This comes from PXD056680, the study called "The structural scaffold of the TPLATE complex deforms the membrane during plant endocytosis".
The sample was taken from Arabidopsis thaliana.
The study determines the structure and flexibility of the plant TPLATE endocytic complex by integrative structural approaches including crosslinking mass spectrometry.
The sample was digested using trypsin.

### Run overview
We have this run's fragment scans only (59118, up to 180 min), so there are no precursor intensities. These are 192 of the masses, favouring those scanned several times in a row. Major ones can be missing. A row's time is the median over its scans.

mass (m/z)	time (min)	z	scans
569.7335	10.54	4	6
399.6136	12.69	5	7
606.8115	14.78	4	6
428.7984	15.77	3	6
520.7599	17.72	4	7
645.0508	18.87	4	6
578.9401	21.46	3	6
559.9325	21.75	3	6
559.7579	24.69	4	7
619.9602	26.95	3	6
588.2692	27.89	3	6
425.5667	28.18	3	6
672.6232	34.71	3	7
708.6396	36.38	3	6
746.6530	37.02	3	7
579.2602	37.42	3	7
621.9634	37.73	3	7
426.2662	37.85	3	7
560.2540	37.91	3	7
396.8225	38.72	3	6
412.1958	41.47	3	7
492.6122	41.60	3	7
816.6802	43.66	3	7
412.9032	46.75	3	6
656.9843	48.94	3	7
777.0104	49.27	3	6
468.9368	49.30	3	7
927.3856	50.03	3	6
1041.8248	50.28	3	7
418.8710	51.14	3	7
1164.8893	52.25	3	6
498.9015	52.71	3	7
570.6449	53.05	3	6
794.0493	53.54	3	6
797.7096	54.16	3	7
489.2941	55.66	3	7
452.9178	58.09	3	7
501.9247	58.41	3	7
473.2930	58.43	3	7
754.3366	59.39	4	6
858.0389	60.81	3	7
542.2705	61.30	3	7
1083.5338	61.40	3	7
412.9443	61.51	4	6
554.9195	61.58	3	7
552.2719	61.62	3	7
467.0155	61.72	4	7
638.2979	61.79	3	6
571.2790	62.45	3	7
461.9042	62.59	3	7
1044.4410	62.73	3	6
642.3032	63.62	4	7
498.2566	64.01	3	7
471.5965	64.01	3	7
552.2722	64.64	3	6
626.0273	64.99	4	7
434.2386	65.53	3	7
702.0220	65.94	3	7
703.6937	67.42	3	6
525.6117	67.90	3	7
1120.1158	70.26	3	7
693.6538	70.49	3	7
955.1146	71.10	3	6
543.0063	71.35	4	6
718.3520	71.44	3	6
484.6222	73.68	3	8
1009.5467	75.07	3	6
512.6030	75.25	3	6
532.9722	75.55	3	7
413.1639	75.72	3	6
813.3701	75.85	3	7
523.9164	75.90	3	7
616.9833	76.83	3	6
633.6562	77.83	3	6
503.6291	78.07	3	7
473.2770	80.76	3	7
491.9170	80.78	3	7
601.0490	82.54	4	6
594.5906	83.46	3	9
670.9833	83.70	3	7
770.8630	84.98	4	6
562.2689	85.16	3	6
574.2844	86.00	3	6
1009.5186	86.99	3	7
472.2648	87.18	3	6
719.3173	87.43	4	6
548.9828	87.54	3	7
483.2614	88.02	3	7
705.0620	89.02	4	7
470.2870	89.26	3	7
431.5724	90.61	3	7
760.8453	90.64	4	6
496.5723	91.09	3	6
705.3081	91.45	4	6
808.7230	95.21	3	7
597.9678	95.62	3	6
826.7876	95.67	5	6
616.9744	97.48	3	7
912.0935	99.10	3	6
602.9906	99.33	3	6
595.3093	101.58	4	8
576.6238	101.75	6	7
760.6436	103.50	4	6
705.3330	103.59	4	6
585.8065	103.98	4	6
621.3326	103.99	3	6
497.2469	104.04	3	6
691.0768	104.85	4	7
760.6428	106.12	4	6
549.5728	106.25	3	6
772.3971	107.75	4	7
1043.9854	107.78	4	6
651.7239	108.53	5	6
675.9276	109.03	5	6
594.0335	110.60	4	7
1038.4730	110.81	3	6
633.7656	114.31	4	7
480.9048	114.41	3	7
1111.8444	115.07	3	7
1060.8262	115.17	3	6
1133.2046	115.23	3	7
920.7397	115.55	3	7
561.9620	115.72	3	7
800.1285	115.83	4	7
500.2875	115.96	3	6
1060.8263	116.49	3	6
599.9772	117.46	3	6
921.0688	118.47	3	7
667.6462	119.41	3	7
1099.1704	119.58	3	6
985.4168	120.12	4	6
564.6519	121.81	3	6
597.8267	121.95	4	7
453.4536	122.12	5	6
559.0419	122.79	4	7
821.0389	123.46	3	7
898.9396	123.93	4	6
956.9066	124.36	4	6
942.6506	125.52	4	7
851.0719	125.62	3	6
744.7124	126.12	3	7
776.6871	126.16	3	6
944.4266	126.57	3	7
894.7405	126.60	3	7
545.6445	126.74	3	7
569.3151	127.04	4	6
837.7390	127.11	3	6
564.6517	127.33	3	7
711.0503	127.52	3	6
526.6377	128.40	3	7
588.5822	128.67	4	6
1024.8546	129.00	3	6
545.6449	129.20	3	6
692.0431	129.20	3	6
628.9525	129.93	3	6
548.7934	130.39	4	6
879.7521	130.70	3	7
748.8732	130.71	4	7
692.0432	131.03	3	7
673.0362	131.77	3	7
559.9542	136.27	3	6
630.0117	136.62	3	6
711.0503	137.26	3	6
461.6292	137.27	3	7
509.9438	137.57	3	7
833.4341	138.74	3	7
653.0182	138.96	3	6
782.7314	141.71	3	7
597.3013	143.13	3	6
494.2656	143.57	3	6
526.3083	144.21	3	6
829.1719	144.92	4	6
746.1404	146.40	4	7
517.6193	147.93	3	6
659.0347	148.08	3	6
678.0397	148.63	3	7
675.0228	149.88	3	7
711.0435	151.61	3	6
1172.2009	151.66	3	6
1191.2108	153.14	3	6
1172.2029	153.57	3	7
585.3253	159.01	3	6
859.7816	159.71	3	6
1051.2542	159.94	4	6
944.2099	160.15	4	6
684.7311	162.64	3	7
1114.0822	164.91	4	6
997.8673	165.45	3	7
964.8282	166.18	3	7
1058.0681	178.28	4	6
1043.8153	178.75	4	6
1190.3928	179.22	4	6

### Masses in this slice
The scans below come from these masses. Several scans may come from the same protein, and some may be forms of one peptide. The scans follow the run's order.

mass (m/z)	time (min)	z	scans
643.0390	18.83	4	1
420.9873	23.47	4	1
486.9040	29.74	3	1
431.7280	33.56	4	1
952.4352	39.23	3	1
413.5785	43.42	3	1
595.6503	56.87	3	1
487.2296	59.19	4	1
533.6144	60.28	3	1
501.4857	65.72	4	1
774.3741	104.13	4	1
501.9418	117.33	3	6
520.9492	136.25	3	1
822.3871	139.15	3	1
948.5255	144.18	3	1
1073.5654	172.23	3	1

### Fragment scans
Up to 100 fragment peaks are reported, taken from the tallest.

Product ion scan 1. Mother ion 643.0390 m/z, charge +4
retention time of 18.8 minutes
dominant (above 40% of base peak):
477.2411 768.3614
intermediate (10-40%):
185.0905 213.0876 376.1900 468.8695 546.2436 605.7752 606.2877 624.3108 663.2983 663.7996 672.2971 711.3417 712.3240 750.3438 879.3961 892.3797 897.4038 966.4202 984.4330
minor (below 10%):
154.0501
Top hit: ETPGHHAPVSNTDNQSEGSFTSNR
Conf.: 90%
Marked peaks: 213.0876 [b2-H2O] | 376.1900 [y3] | 477.2411 [y4] | 605.7752 [b12-H2O(2+)] | 606.2877 [y5-H2O] | 624.3108 [y5] | 663.2983 [b13-H2O(2+)] | 663.7996 [b13-H2O(2+)+i] | 672.2971 [b13(2+)] | 711.3417 [y6] | 712.3240 [b7-H2O] | 750.3438 [y7-H2O] | 768.3614 [y7] | 879.3961 [y8-H2O] | 892.3797 [b17-H2O(2+)] | 897.4038 [y8] | 966.4202 [y9-H2O] | 984.4330 [y9]

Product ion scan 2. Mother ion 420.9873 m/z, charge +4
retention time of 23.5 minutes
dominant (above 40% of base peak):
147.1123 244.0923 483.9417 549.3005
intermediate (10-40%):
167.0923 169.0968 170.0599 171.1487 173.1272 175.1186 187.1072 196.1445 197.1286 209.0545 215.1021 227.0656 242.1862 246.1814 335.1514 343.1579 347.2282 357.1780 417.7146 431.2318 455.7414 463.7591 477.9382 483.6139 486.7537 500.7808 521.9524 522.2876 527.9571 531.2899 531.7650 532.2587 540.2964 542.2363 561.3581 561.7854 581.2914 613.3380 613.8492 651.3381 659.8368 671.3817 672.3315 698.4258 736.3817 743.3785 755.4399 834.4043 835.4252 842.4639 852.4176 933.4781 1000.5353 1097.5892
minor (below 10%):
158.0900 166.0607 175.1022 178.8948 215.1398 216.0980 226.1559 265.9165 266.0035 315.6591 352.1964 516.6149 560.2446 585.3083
Top hit: VDQLKPGTSGHTLTVK
Conf.: 99%
Marked peaks: 147.1123 [y1] | 187.1072 [a2] | 215.1021 [b2] | 246.1814 [y2] | 343.1579 [b3] | 347.2282 [y3] | 352.1964 [int. HTL] | 357.1780 [int. DQL] | 463.7591 [b9(2+)] | 500.7808 [y10(2+)] | 527.9571 [y15(3+)] | 540.2964 [y11-H2O(2+)] | 549.3005 [y11(2+)] | 561.3581 [y5] | 613.3380 [y12(2+)] | 698.4258 [y6] | 755.4399 [y7] | 842.4639 [y8] | 1000.5353 [y10] | 1097.5892 [y11]

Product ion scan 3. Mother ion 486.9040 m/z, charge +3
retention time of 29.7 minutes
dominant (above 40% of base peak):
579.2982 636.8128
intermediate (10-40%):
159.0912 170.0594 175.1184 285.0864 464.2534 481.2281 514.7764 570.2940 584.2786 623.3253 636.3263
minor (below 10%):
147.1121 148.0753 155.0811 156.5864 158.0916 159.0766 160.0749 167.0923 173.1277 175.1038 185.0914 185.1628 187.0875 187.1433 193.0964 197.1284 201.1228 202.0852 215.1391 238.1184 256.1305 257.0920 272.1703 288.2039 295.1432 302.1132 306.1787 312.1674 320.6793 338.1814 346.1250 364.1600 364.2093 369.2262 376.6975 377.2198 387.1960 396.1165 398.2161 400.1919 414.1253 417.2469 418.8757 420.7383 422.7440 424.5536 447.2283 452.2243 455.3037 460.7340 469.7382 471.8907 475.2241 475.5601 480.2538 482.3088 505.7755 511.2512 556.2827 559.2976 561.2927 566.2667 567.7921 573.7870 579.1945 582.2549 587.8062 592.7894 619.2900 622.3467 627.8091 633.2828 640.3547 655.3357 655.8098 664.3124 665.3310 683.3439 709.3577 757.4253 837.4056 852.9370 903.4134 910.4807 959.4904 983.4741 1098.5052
Top hit: WDETSSIPRPDR
Conf.: 99%
Marked peaks: 158.0916 [y1-NH3] | 159.0912 [imm(W)] | 173.1277 [int. SI-CO] | 175.1184 [y1] | 201.1228 [int. SI] | 302.1132 [b2] | 312.1674 [y5-NH3(2+)] | 320.6793 [y5(2+)] | 346.1250 [int. DET] | 377.2198 [y6(2+)] | 387.1960 [y3] | 420.7383 [y7(2+)] | 464.2534 [y8(2+)] | 481.2281 [p-NH3(3+)] | 505.7755 [y9-H2O(2+)] | 514.7764 [y9(2+)] | 570.2940 [y10-H2O(2+)] | 579.2982 [y10(2+)] | 622.3467 [y5-H2O] | 623.3253 [y5-NH3] | 627.8091 [y11-H2O(2+)] | 636.8128 [y11(2+)] | 640.3547 [y5] | 910.4807 [y8-NH3]

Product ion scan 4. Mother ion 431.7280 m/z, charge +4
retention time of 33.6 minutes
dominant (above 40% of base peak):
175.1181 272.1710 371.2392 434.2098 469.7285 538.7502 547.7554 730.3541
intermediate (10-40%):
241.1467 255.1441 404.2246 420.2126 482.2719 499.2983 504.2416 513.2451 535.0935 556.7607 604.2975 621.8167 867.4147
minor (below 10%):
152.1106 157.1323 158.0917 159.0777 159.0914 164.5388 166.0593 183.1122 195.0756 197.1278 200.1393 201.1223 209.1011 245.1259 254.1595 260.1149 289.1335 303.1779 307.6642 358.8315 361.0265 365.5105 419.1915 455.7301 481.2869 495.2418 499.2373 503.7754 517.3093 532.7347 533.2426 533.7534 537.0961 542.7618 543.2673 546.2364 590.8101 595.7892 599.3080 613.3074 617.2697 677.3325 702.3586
Top hit: MREEALHASSLQVPR
Conf.: 99%
Marked peaks: 158.0917 [y1-NH3] | 159.0777 [int. AS] | 175.1181 [y1] | 183.1122 [int. SL-H2O] | 197.1278 [int. VP] | 201.1223 [int. SL] | 209.1011 [b3(2+)] | 254.1595 [y2-H2O] | 255.1441 [y2-NH3] | 272.1710 [y2] | 371.2392 [y3] | 434.2098 [b7(2+)] | 469.7285 [b8(2+)] | 481.2869 [y4-H2O] | 482.2719 [y4-NH3] | 499.2983 [y4] | 504.2416 [b9-H2O(2+)] | 513.2451 [b9(2+)] | 546.2364 [b4] | 547.7554 [b10-H2O(2+)] | 556.7607 [b10(2+)] | 604.2975 [b11-H2O(2+)] | 613.3074 [b11(2+)] | 617.2697 [b5] | 677.3325 [b12(2+)] | 702.3586 [a6] | 730.3541 [b6] | 867.4147 [b7]

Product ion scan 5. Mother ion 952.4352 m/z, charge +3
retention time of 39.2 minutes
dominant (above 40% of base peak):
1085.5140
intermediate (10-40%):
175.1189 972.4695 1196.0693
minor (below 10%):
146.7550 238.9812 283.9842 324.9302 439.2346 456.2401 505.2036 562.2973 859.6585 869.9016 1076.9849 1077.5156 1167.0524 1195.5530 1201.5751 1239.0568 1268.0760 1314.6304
Top hit: YGTGSGYPETSPSTRPYVSSNAGYGGSR
Conf.: 90%
Marked peaks: 175.1189 [y1] | 505.2036 [b6-H2O] | 869.9016 [y17-NH3(2+)] | 972.4695 [y19(2+)] | 1076.9849 [y21-NH3(2+)] | 1085.5140 [y21(2+)] | 1167.0524 [y22(2+)] | 1195.5530 [y23(2+)] | 1239.0568 [y24(2+)] | 1314.6304 [y13]

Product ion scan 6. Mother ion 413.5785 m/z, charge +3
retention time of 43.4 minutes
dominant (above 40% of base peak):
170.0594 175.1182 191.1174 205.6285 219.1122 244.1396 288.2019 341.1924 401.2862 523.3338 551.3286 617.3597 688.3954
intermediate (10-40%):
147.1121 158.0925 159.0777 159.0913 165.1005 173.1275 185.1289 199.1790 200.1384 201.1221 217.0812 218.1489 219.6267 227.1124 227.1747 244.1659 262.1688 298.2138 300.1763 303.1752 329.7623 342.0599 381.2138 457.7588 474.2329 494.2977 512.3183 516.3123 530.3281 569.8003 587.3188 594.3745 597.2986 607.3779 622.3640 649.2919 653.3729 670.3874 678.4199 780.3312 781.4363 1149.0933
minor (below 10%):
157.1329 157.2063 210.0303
Top hit: SRPPLASELLR
Conf.: 99%
Marked peaks: 157.1329 [int. LA-CO] | 158.0925 [y1-NH3] | 159.0777 [int. AS] | 175.1182 [y1] | 185.1289 [int. LA] | 199.1790 [int. LL-CO] | 217.0812 [int. SE] | 219.6267 [b4(2+)] | 227.1124 [b2-NH3] | 227.1747 [int. LL] | 244.1396 [b2] | 288.2019 [y2] | 300.1763 [y5-H2O(2+)] | 303.1752 [b6-NH3(2+)] | 341.1924 [b3] | 401.2862 [y3] | 512.3183 [y4-H2O] | 523.3338 [a5] | 530.3281 [y4] | 551.3286 [b5] | 594.3745 [a6] | 617.3597 [y5] | 622.3640 [b6] | 670.3874 [y6-H2O] | 688.3954 [y6]

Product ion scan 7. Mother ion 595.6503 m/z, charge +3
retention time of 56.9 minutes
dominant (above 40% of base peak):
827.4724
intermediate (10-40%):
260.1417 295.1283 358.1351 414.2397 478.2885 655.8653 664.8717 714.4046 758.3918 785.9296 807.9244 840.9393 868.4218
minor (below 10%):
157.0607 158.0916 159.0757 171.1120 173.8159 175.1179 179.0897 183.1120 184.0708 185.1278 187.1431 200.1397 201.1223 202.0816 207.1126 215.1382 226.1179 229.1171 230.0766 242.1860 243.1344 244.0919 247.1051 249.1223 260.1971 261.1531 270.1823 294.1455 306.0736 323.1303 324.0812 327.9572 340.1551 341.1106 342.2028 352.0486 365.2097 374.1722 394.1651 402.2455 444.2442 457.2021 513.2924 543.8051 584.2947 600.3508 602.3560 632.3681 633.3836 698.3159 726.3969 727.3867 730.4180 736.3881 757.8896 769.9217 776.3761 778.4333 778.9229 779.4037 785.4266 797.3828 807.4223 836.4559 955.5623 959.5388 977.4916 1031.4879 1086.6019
Top hit: NDQVELMKPGATVNLR
Conf.: 99%
Marked peaks: 158.0916 [y1-NH3] | 175.1179 [y1] | 183.1120 [int. TV-H2O] | 201.1223 [int. TV] | 202.0816 [a2] | 215.1382 [int. EL-CO] | 226.1179 [int. PGA] | 229.1171 [int. VE] | 230.0766 [b2] | 243.1344 [int. EL] | 244.0919 [int. DQ] | 260.1417 [int. MK] | 341.1106 [b3-NH3] | 342.2028 [int. VEL] | 358.1351 [b3] | 374.1722 [int. ELM] | 402.2455 [y3] | 414.2397 [y8(2+)] | 457.2021 [b4] | 478.2885 [y9(2+)] | 543.8051 [y10(2+)] | 600.3508 [y11(2+)] | 602.3560 [y5] | 655.8653 [y12-H2O(2+)] | 664.8717 [y12(2+)] | 714.4046 [y13(2+)] | 730.4180 [y7] | 769.9217 [y14-NH3(2+)] | 778.4333 [y14(2+)] | 827.4724 [y8] | 955.5623 [y9] | 1086.6019 [y10]

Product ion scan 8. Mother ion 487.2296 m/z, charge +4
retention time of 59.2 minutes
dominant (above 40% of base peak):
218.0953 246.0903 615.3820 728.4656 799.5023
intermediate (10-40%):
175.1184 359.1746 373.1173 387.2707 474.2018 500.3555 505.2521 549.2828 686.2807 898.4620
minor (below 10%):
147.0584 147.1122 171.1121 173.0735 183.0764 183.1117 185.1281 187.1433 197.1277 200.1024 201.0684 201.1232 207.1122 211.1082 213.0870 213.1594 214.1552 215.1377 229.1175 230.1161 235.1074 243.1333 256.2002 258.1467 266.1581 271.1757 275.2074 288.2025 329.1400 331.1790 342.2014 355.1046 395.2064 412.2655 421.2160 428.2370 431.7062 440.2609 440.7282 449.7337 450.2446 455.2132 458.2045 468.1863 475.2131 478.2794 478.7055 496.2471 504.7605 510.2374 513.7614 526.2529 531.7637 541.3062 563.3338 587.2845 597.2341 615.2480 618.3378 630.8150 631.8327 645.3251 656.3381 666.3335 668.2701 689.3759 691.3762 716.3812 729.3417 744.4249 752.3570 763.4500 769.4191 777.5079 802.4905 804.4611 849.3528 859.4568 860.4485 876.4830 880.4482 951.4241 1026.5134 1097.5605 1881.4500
Top hit: C[+57.0215]PDLEAYAQEIDEHKK
Conf.: 99%
Marked peaks: 147.1122 [y1] | 275.2074 [y2] | 355.1046 [b3-H2O] | 373.1173 [b3] | 395.2064 [int. EHK] | 412.2655 [y3] | 440.7282 [y7-H2O(2+)] | 449.7337 [y7(2+)] | 455.2132 [int. PDLE] | 468.1863 [b4-H2O] | 504.7605 [y8-H2O(2+)] | 505.2521 [y8-NH3(2+)] | 513.7614 [y8(2+)] | 526.2529 [int. PDLEA] | 541.3062 [y4] | 549.2828 [y9(2+)] | 597.2341 [b5-H2O] | 615.2480 [b5] | 630.8150 [y10(2+)] | 656.3381 [y5] | 666.3335 [y11(2+)] | 668.2701 [b6-H2O] | 686.2807 [b6] | 769.4191 [y6] | 849.3528 [b7] | 880.4482 [y7-H2O] | 898.4620 [y7] | 1026.5134 [y8] | 1097.5605 [y9]

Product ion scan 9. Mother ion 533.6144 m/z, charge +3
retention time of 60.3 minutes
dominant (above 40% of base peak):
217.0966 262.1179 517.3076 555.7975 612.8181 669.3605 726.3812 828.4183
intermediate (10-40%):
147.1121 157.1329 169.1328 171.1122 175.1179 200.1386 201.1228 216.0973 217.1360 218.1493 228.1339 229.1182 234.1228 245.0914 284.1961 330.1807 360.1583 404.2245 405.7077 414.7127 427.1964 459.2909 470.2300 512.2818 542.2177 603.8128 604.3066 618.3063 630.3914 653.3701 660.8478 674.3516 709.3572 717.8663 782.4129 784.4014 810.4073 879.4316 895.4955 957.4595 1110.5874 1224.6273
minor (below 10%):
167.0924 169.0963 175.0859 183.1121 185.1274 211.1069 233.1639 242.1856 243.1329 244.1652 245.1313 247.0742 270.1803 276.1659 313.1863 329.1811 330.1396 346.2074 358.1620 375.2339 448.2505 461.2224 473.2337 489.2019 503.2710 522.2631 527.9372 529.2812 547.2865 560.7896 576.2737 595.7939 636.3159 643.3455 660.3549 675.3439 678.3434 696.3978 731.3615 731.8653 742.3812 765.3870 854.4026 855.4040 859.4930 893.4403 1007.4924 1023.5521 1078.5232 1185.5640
Top hit: FNINSQLEH[+57.0215]LQAK
Conf.: 90%
Marked peaks: 147.1121 [y1] | 200.1386 [y2-H2O] | 201.1228 [y2-NH3] | 216.0973 [int. SQ] | 218.1493 [y2] | 228.1339 [int. NI] | 234.1228 [a2] | 243.1329 [int. LE] | 245.0914 [b2-NH3] | 262.1179 [b2] | 313.1863 [int. LQA] | 329.1811 [y3-NH3] | 330.1396 [int. NSQ] | 346.2074 [y3] | 448.2505 [y7(2+)] | 459.2909 [y4] | 503.2710 [y8-H2O(2+)] | 512.2818 [y8(2+)] | 527.9372 [p-NH3(3+)] | 547.2865 [y9-NH3(2+)] | 555.7975 [y9(2+)] | 576.2737 [b5] | 603.8128 [y10-H2O(2+)] | 604.3066 [y10-NH3(2+)] | 612.8181 [y10(2+)] | 618.3063 [b10-H2O(2+)] | 653.3701 [y5] | 660.3549 [y11-H2O(2+)] | 660.8478 [y11-NH3(2+)] | 669.3605 [y11(2+)] | 726.3812 [y12(2+)] | 765.3870 [y6-NH3] | 782.4129 [y6] | 895.4955 [y7] | 1023.5521 [y8] | 1110.5874 [y9] | 1224.6273 [y10]

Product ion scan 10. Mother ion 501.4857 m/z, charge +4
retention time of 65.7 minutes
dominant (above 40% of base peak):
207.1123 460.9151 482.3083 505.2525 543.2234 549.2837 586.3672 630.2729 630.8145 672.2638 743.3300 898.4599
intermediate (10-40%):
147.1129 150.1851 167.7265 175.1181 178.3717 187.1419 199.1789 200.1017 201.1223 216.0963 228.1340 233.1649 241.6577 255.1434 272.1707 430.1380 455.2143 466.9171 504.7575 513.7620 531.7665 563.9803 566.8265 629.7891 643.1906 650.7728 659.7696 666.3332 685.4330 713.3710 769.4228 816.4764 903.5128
Compared with scan 8, the neutral mass is about 57.02 Da heavier. Shared peaks include scan 8's y1, y6, y7, y8(2+), y9(2+), y10(2+) and y11(2+). Moved by the same mass: scan 8's b3 to 430.1380, b5 to 672.2638.
Top hit: [+57.0215]-C[+57.0215]PDLEAYAQEIDEHKK
Conf.: 65%
Runners-up: C[+57.0215]PD[+57.0215]LEAYAQEIDEHKK (5%); another sequence or form (30%)
Marked peaks, taking the likeliest candidate: 147.1129 [y1] | 430.1380 [b3] | 455.2143 [int. PDLE] | 504.7575 [y8-H2O(2+)] | 505.2525 [y8-NH3(2+)] | 513.7620 [y8(2+)] | 543.2234 [b4] | 549.2837 [y9(2+)] | 630.8145 [y10(2+)] | 666.3332 [y11(2+)] | 672.2638 [b5] | 769.4228 [y6] | 898.4599 [y7]

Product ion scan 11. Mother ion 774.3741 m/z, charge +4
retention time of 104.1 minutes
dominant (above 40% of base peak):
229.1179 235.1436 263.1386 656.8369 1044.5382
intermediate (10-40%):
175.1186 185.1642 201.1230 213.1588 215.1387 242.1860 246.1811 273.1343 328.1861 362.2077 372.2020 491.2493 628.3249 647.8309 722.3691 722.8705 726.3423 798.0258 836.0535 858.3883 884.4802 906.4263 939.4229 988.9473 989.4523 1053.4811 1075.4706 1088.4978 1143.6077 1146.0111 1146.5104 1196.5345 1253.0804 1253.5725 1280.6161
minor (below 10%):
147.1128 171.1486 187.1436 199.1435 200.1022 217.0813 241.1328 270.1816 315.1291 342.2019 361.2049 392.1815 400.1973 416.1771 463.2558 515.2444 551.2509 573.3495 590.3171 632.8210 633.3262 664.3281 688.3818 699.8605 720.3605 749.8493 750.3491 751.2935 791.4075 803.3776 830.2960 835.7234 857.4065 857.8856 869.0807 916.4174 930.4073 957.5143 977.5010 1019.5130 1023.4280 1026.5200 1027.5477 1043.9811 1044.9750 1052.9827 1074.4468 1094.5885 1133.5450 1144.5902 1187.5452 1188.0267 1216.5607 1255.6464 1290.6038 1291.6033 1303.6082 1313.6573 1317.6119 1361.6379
Top hit: YVVEVLTDAQVYSEHASKPNIDC[+57.0215]DDVK
Conf.: 99%
Marked peaks: 147.1128 [y1] | 235.1436 [a2] | 246.1811 [y2] | 263.1386 [b2] | 315.1291 [int. DAQ] | 328.1861 [int. VVE] | 342.2019 [int. EVL] | 361.2049 [y3] | 362.2077 [b3] | 416.1771 [int. TDAQ] | 463.2558 [a4] | 491.2493 [b4] | 590.3171 [b5] | 749.8493 [y13(2+)] | 750.3491 [y13(2+)+i] | 751.2935 [y6] | 798.0258 [y21(3+)] | 835.7234 [y22(3+)] | 836.0535 [y22(3+)+i] | 857.8856 [y15(2+)] | 858.3883 [y15(2+)+i] | 930.4073 [y16-H2O(2+)] | 939.4229 [y16(2+)] | 988.9473 [y17(2+)] | 989.4523 [y17(2+)+i] | 1043.9811 [y18-H2O(2+)] | 1052.9827 [y18(2+)] | 1053.4811 [y18(2+)+i] | 1075.4706 [y9] | 1088.4978 [y19(2+)] | 1146.0111 [y20(2+)] | 1146.5104 [y20(2+)+i] | 1187.5452 [y21-H2O(2+)] | 1188.0267 [y21-NH3(2+)] | 1196.5345 [y21(2+)] | 1253.0804 [y22(2+)] | 1253.5725 [y22(2+)+i] | 1290.6038 [y11] | 1361.6379 [y12]

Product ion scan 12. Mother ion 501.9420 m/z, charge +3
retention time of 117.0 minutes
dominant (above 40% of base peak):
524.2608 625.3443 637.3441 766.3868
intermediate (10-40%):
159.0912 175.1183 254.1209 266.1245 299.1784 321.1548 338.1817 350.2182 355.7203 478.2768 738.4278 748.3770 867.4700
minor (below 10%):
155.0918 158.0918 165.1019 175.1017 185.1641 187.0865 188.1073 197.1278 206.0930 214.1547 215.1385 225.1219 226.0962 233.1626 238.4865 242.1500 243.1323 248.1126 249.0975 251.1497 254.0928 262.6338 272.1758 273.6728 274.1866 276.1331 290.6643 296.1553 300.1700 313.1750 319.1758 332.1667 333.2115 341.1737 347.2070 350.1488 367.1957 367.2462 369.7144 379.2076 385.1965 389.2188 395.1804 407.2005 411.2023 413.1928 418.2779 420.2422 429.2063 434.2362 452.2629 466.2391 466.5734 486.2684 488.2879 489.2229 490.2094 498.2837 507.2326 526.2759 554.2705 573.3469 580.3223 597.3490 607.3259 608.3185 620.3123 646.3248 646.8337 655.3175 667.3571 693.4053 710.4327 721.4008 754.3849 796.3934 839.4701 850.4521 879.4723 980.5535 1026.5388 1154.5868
Top hit: VIHQFLELWYR
Conf.: 99%
Marked peaks: 158.0918 [y1-NH3] | 159.0912 [imm(W)] | 175.1183 [y1] | 185.1641 [a2] | 215.1385 [int. LE-CO] | 225.1219 [int. LE-H2O] | 243.1323 [int. LE] | 251.1497 [int. IH] | 254.1209 [y3-NH3(2+)] | 262.6338 [y3(2+)] | 266.1245 [int. HQ] | 272.1758 [int. LW-CO] | 276.1331 [int. QF] | 300.1700 [int. LW] | 313.1750 [b5(2+)] | 319.1758 [y4(2+)] | 321.1548 [y2-NH3] | 338.1817 [y2] | 350.1488 [int. WY] | 350.2182 [b3] | 369.7144 [b6(2+)] | 379.2076 [int. IHQ] | 389.2188 [int. QFL] | 413.1928 [int. HQF] | 434.2362 [b7(2+)] | 478.2768 [b4] | 507.2326 [y3-NH3] | 524.2608 [y3] | 526.2759 [int. IHQF] | 597.3490 [a5] | 608.3185 [b5-NH3] | 620.3123 [y4-NH3] | 625.3443 [b5] | 637.3441 [y4] | 646.3248 [y9(2+)] | 710.4327 [a6] | 721.4008 [b6-NH3] | 738.4278 [b6] | 748.3770 [y5-H2O] | 766.3868 [y5] | 839.4701 [a7] | 867.4700 [b7] | 879.4723 [y6] | 980.5535 [b8] | 1026.5388 [y7] | 1154.5868 [y8]

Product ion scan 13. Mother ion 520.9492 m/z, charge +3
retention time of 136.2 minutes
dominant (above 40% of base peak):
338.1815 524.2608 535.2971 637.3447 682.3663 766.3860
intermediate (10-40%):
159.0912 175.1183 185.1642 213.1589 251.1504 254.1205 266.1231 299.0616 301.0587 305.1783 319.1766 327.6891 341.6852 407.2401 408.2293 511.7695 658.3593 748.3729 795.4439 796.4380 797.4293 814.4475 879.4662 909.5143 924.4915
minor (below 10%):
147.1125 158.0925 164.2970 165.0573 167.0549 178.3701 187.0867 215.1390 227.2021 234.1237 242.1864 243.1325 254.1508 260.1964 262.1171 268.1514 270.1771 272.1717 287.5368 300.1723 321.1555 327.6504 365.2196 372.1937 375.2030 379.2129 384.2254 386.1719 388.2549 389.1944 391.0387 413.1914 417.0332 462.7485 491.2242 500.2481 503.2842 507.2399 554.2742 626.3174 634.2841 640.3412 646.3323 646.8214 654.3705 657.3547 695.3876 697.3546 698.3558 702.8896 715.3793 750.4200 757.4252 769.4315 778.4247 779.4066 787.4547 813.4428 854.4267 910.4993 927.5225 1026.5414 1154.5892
Compared with scan 12, this peptide measures about 57.02 Da heavier. The peaks in common include that scan's y3, y4, y4(2+), y5, y6, y7, y8 and y9(2+). Shifted by that mass, divided by the ion's charge: that scan's b3 to 407.2401, b4 to 535.2971, b5 to 682.3663, b5(2+) to 341.6852, b6 to 795.4439.
Top hit: [+57.0215]-VIHQFLELWYR
Conf.: 50%
Runners-up: VIH[+57.0215]QFLELWYR (20%); another sequence or form (30%)
Marked peaks, taking the likeliest candidate: 158.0925 [y1-NH3] | 159.0912 [imm(W)] | 175.1183 [y1] | 215.1390 [int. LE-CO] | 242.1864 [a2] | 243.1325 [int. LE] | 251.1504 [int. IH] | 254.1205 [y3-NH3(2+)] | 266.1231 [int. HQ] | 268.1514 [b4(2+)] | 270.1771 [b2] | 300.1723 [int. LW] | 319.1766 [y4(2+)] | 321.1555 [y2-NH3] | 338.1815 [y2] | 341.6852 [b5(2+)] | 407.2401 [b3] | 413.1914 [int. HQF] | 462.7485 [b7(2+)] | 503.2842 [int. FLEL] | 507.2399 [y3-NH3] | 524.2608 [y3] | 535.2971 [b4] | 637.3447 [y4] | 646.3323 [y9(2+)] | 654.3705 [a5] | 682.3663 [b5] | 748.3729 [y5-H2O] | 766.3860 [y5] | 778.4247 [b6-NH3] | 795.4439 [b6] | 879.4662 [y6] | 924.4915 [b7] | 1026.5414 [y7] | 1154.5892 [y8]

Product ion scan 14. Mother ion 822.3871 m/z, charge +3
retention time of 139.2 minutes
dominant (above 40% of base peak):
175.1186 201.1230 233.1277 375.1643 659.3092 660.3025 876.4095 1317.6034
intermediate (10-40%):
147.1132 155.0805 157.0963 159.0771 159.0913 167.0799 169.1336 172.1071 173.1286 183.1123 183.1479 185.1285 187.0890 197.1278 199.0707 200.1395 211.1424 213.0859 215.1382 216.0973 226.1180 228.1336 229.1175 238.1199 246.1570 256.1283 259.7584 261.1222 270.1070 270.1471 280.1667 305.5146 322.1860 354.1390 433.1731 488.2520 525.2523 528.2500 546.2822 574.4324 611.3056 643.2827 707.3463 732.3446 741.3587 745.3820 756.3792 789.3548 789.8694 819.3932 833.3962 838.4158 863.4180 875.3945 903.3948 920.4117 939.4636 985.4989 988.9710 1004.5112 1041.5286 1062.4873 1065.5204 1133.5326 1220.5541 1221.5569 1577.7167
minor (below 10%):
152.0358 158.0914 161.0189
Top hit: DLPYNIGDPYPSAWGSWSHFR
Conf.: 90%
Marked peaks: 158.0914 [y1-NH3] | 159.0913 [imm(W)] | 175.1186 [y1] | 201.1230 [a2] | 229.1175 [b2] | 238.1199 [int. PSA-H2O] | 256.1283 [int. PSA] | 270.1070 [int. GDP] | 322.1860 [y2] | 375.1643 [int. PYN] | 433.1731 [int. GDPY] | 488.2520 [int. LPYN] | 546.2822 [y4] | 659.3092 [y11(2+)] | 732.3446 [y5] | 789.3548 [y13(2+)] | 819.3932 [y6] | 875.3945 [y15(2+)] | 876.4095 [y7] | 988.9710 [y17(2+)] | 1062.4873 [y8] | 1133.5326 [y9] | 1220.5541 [y10] | 1221.5569 [y10+i] | 1317.6034 [y11] | 1577.7167 [y13]

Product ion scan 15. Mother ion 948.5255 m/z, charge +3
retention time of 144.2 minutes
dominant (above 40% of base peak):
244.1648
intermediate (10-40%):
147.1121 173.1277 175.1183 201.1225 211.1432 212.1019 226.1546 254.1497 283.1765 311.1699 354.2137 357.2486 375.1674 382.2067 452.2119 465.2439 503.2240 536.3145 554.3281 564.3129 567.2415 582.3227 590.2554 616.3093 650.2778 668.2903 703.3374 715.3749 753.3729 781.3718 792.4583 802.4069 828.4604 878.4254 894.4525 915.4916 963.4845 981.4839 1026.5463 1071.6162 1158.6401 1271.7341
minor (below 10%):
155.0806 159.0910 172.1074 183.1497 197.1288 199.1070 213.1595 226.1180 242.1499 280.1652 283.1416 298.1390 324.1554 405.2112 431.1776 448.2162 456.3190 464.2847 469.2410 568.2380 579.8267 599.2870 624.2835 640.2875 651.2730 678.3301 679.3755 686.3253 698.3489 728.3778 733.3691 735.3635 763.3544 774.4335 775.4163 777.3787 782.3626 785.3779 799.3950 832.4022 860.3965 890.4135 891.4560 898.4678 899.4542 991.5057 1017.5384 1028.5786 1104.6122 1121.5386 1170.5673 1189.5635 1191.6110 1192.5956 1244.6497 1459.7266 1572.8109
Top hit: SIAGPGVPLPPEQDTLLSPNYQLVIPK
Conf.: 90%
Marked peaks: 147.1121 [y1] | 173.1277 [a2] | 201.1225 [b2] | 212.1019 [int. GPG] | 226.1180 [int. AGP] | 226.1546 [y2-H2O] | 242.1499 [int. IAG] | 244.1648 [y2] | 254.1497 [b3-H2O] | 283.1416 [int. AGPG] | 311.1699 [b4-H2O] | 324.1554 [int. PPE] | 357.2486 [y3] | 375.1674 [int. PNY] | 405.2112 [int. YQL] | 452.2119 [int. PPEQ] | 456.3190 [y4] | 464.2847 [int. PGVPL] | 465.2439 [b6-H2O] | 503.2240 [int. PNYQ] | 536.3145 [y9(2+)] | 554.3281 [a7] | 564.3129 [b7-H2O] | 567.2415 [int. PPEQD] | 579.8267 [y10(2+)] | 582.3227 [b7] | 616.3093 [int. PNYQL] | 668.2903 [int. PPEQDT] | 679.3755 [b8] | 715.3749 [int. PNYQLV] | 792.4583 [b9] | 1017.5384 [y18-H2O(2+)] | 1026.5463 [y18(2+)] | 1071.6162 [y9] | 1158.6401 [y10] | 1271.7341 [y11] | 1459.7266 [b15] | 1572.8109 [b16]

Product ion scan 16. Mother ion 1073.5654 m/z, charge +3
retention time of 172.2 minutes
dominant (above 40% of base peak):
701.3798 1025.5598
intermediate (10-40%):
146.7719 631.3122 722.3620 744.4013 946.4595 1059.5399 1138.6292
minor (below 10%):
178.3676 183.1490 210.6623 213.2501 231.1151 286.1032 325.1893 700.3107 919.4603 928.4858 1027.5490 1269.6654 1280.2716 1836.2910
Top hit: MVADTLLSDITDSVFDLIMLPGGLPGGETLK
Conf.: 90%
Marked peaks: 231.1151 [b2] | 631.3122 [b6] | 701.3798 [y7] | 744.4013 [b7] | 946.4595 [b9] | 1025.5598 [y11] | 1059.5399 [b10] | 1138.6292 [y12] | 1269.6654 [y13]

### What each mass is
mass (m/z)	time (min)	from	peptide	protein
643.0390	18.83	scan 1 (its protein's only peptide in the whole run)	ETPGHHAPVSNTDNQSEGSFTSNR	TOR1 (rests on one peptide)
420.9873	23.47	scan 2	VDQLKPGTSGHTLTVK	Expressed protein (Q8RYC3)
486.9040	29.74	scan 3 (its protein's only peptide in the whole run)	WDETSSIPRPDR	ARF2 (rests on one peptide)
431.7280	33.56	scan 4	MREEALHASSLQVPR	LSG1-1
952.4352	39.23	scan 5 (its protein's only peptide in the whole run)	YGTGSGYPETSPSTRPYVSSNAGYGGSR	RPA1C (rests on one peptide)
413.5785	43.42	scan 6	SRPPLASELLR	LSG1-1
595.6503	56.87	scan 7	NDQVELMKPGATVNLR	Expressed protein (Q8RYC3)
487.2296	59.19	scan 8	C[+57.0215]PDLEAYAQEIDEHKK	LSG1-1 (or a close relative)
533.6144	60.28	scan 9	FNINSQLEH[+57.0215]LQAK	At3g23325 (or a close relative)
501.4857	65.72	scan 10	[+57.0215]-C[+57.0215]PDLEAYAQEIDEHKK (uncertain)	LSG1-1 (or a close relative), if the peptide is right
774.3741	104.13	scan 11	YVVEVLTDAQVYSEHASKPNIDC[+57.0215]DDVK	TAF9
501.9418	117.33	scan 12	VIHQFLELWYR	TAF9
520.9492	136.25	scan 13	[+57.0215]-VIHQFLELWYR (uncertain)	TAF9, if the peptide is right
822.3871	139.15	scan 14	DLPYNIGDPYPSAWGSWSHFR	CTEXP
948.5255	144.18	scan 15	SIAGPGVPLPPEQDTLLSPNYQLVIPK	TAF9
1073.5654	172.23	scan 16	MVADTLLSDITDSVFDLIMLPGGLPGGETLK	DJ1B

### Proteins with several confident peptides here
- Scans 2 and 7: 2 peptides of Expressed protein (At2g33845, Q8RYC3). These scans cover residues 60-75 and 117-132 of its 182 residues.
- Scans 4, 6 and 8: 3 peptides of GTPase LSG1-1 (LSG1-1, Q9SHS8). These scans cover residues 95-109, 185-200 and 419-429 of its 537 residues. 1 of the peptides could also come from a close relative. Scan 10 may belong here too.
- Scans 11, 12 and 15: 3 peptides of Transcription initiation factor TFIID subunit 9 (TAF9, Q9SYH2). These scans cover residues 32-69 and 104-130 of its 183 residues. Scan 13 may belong here too.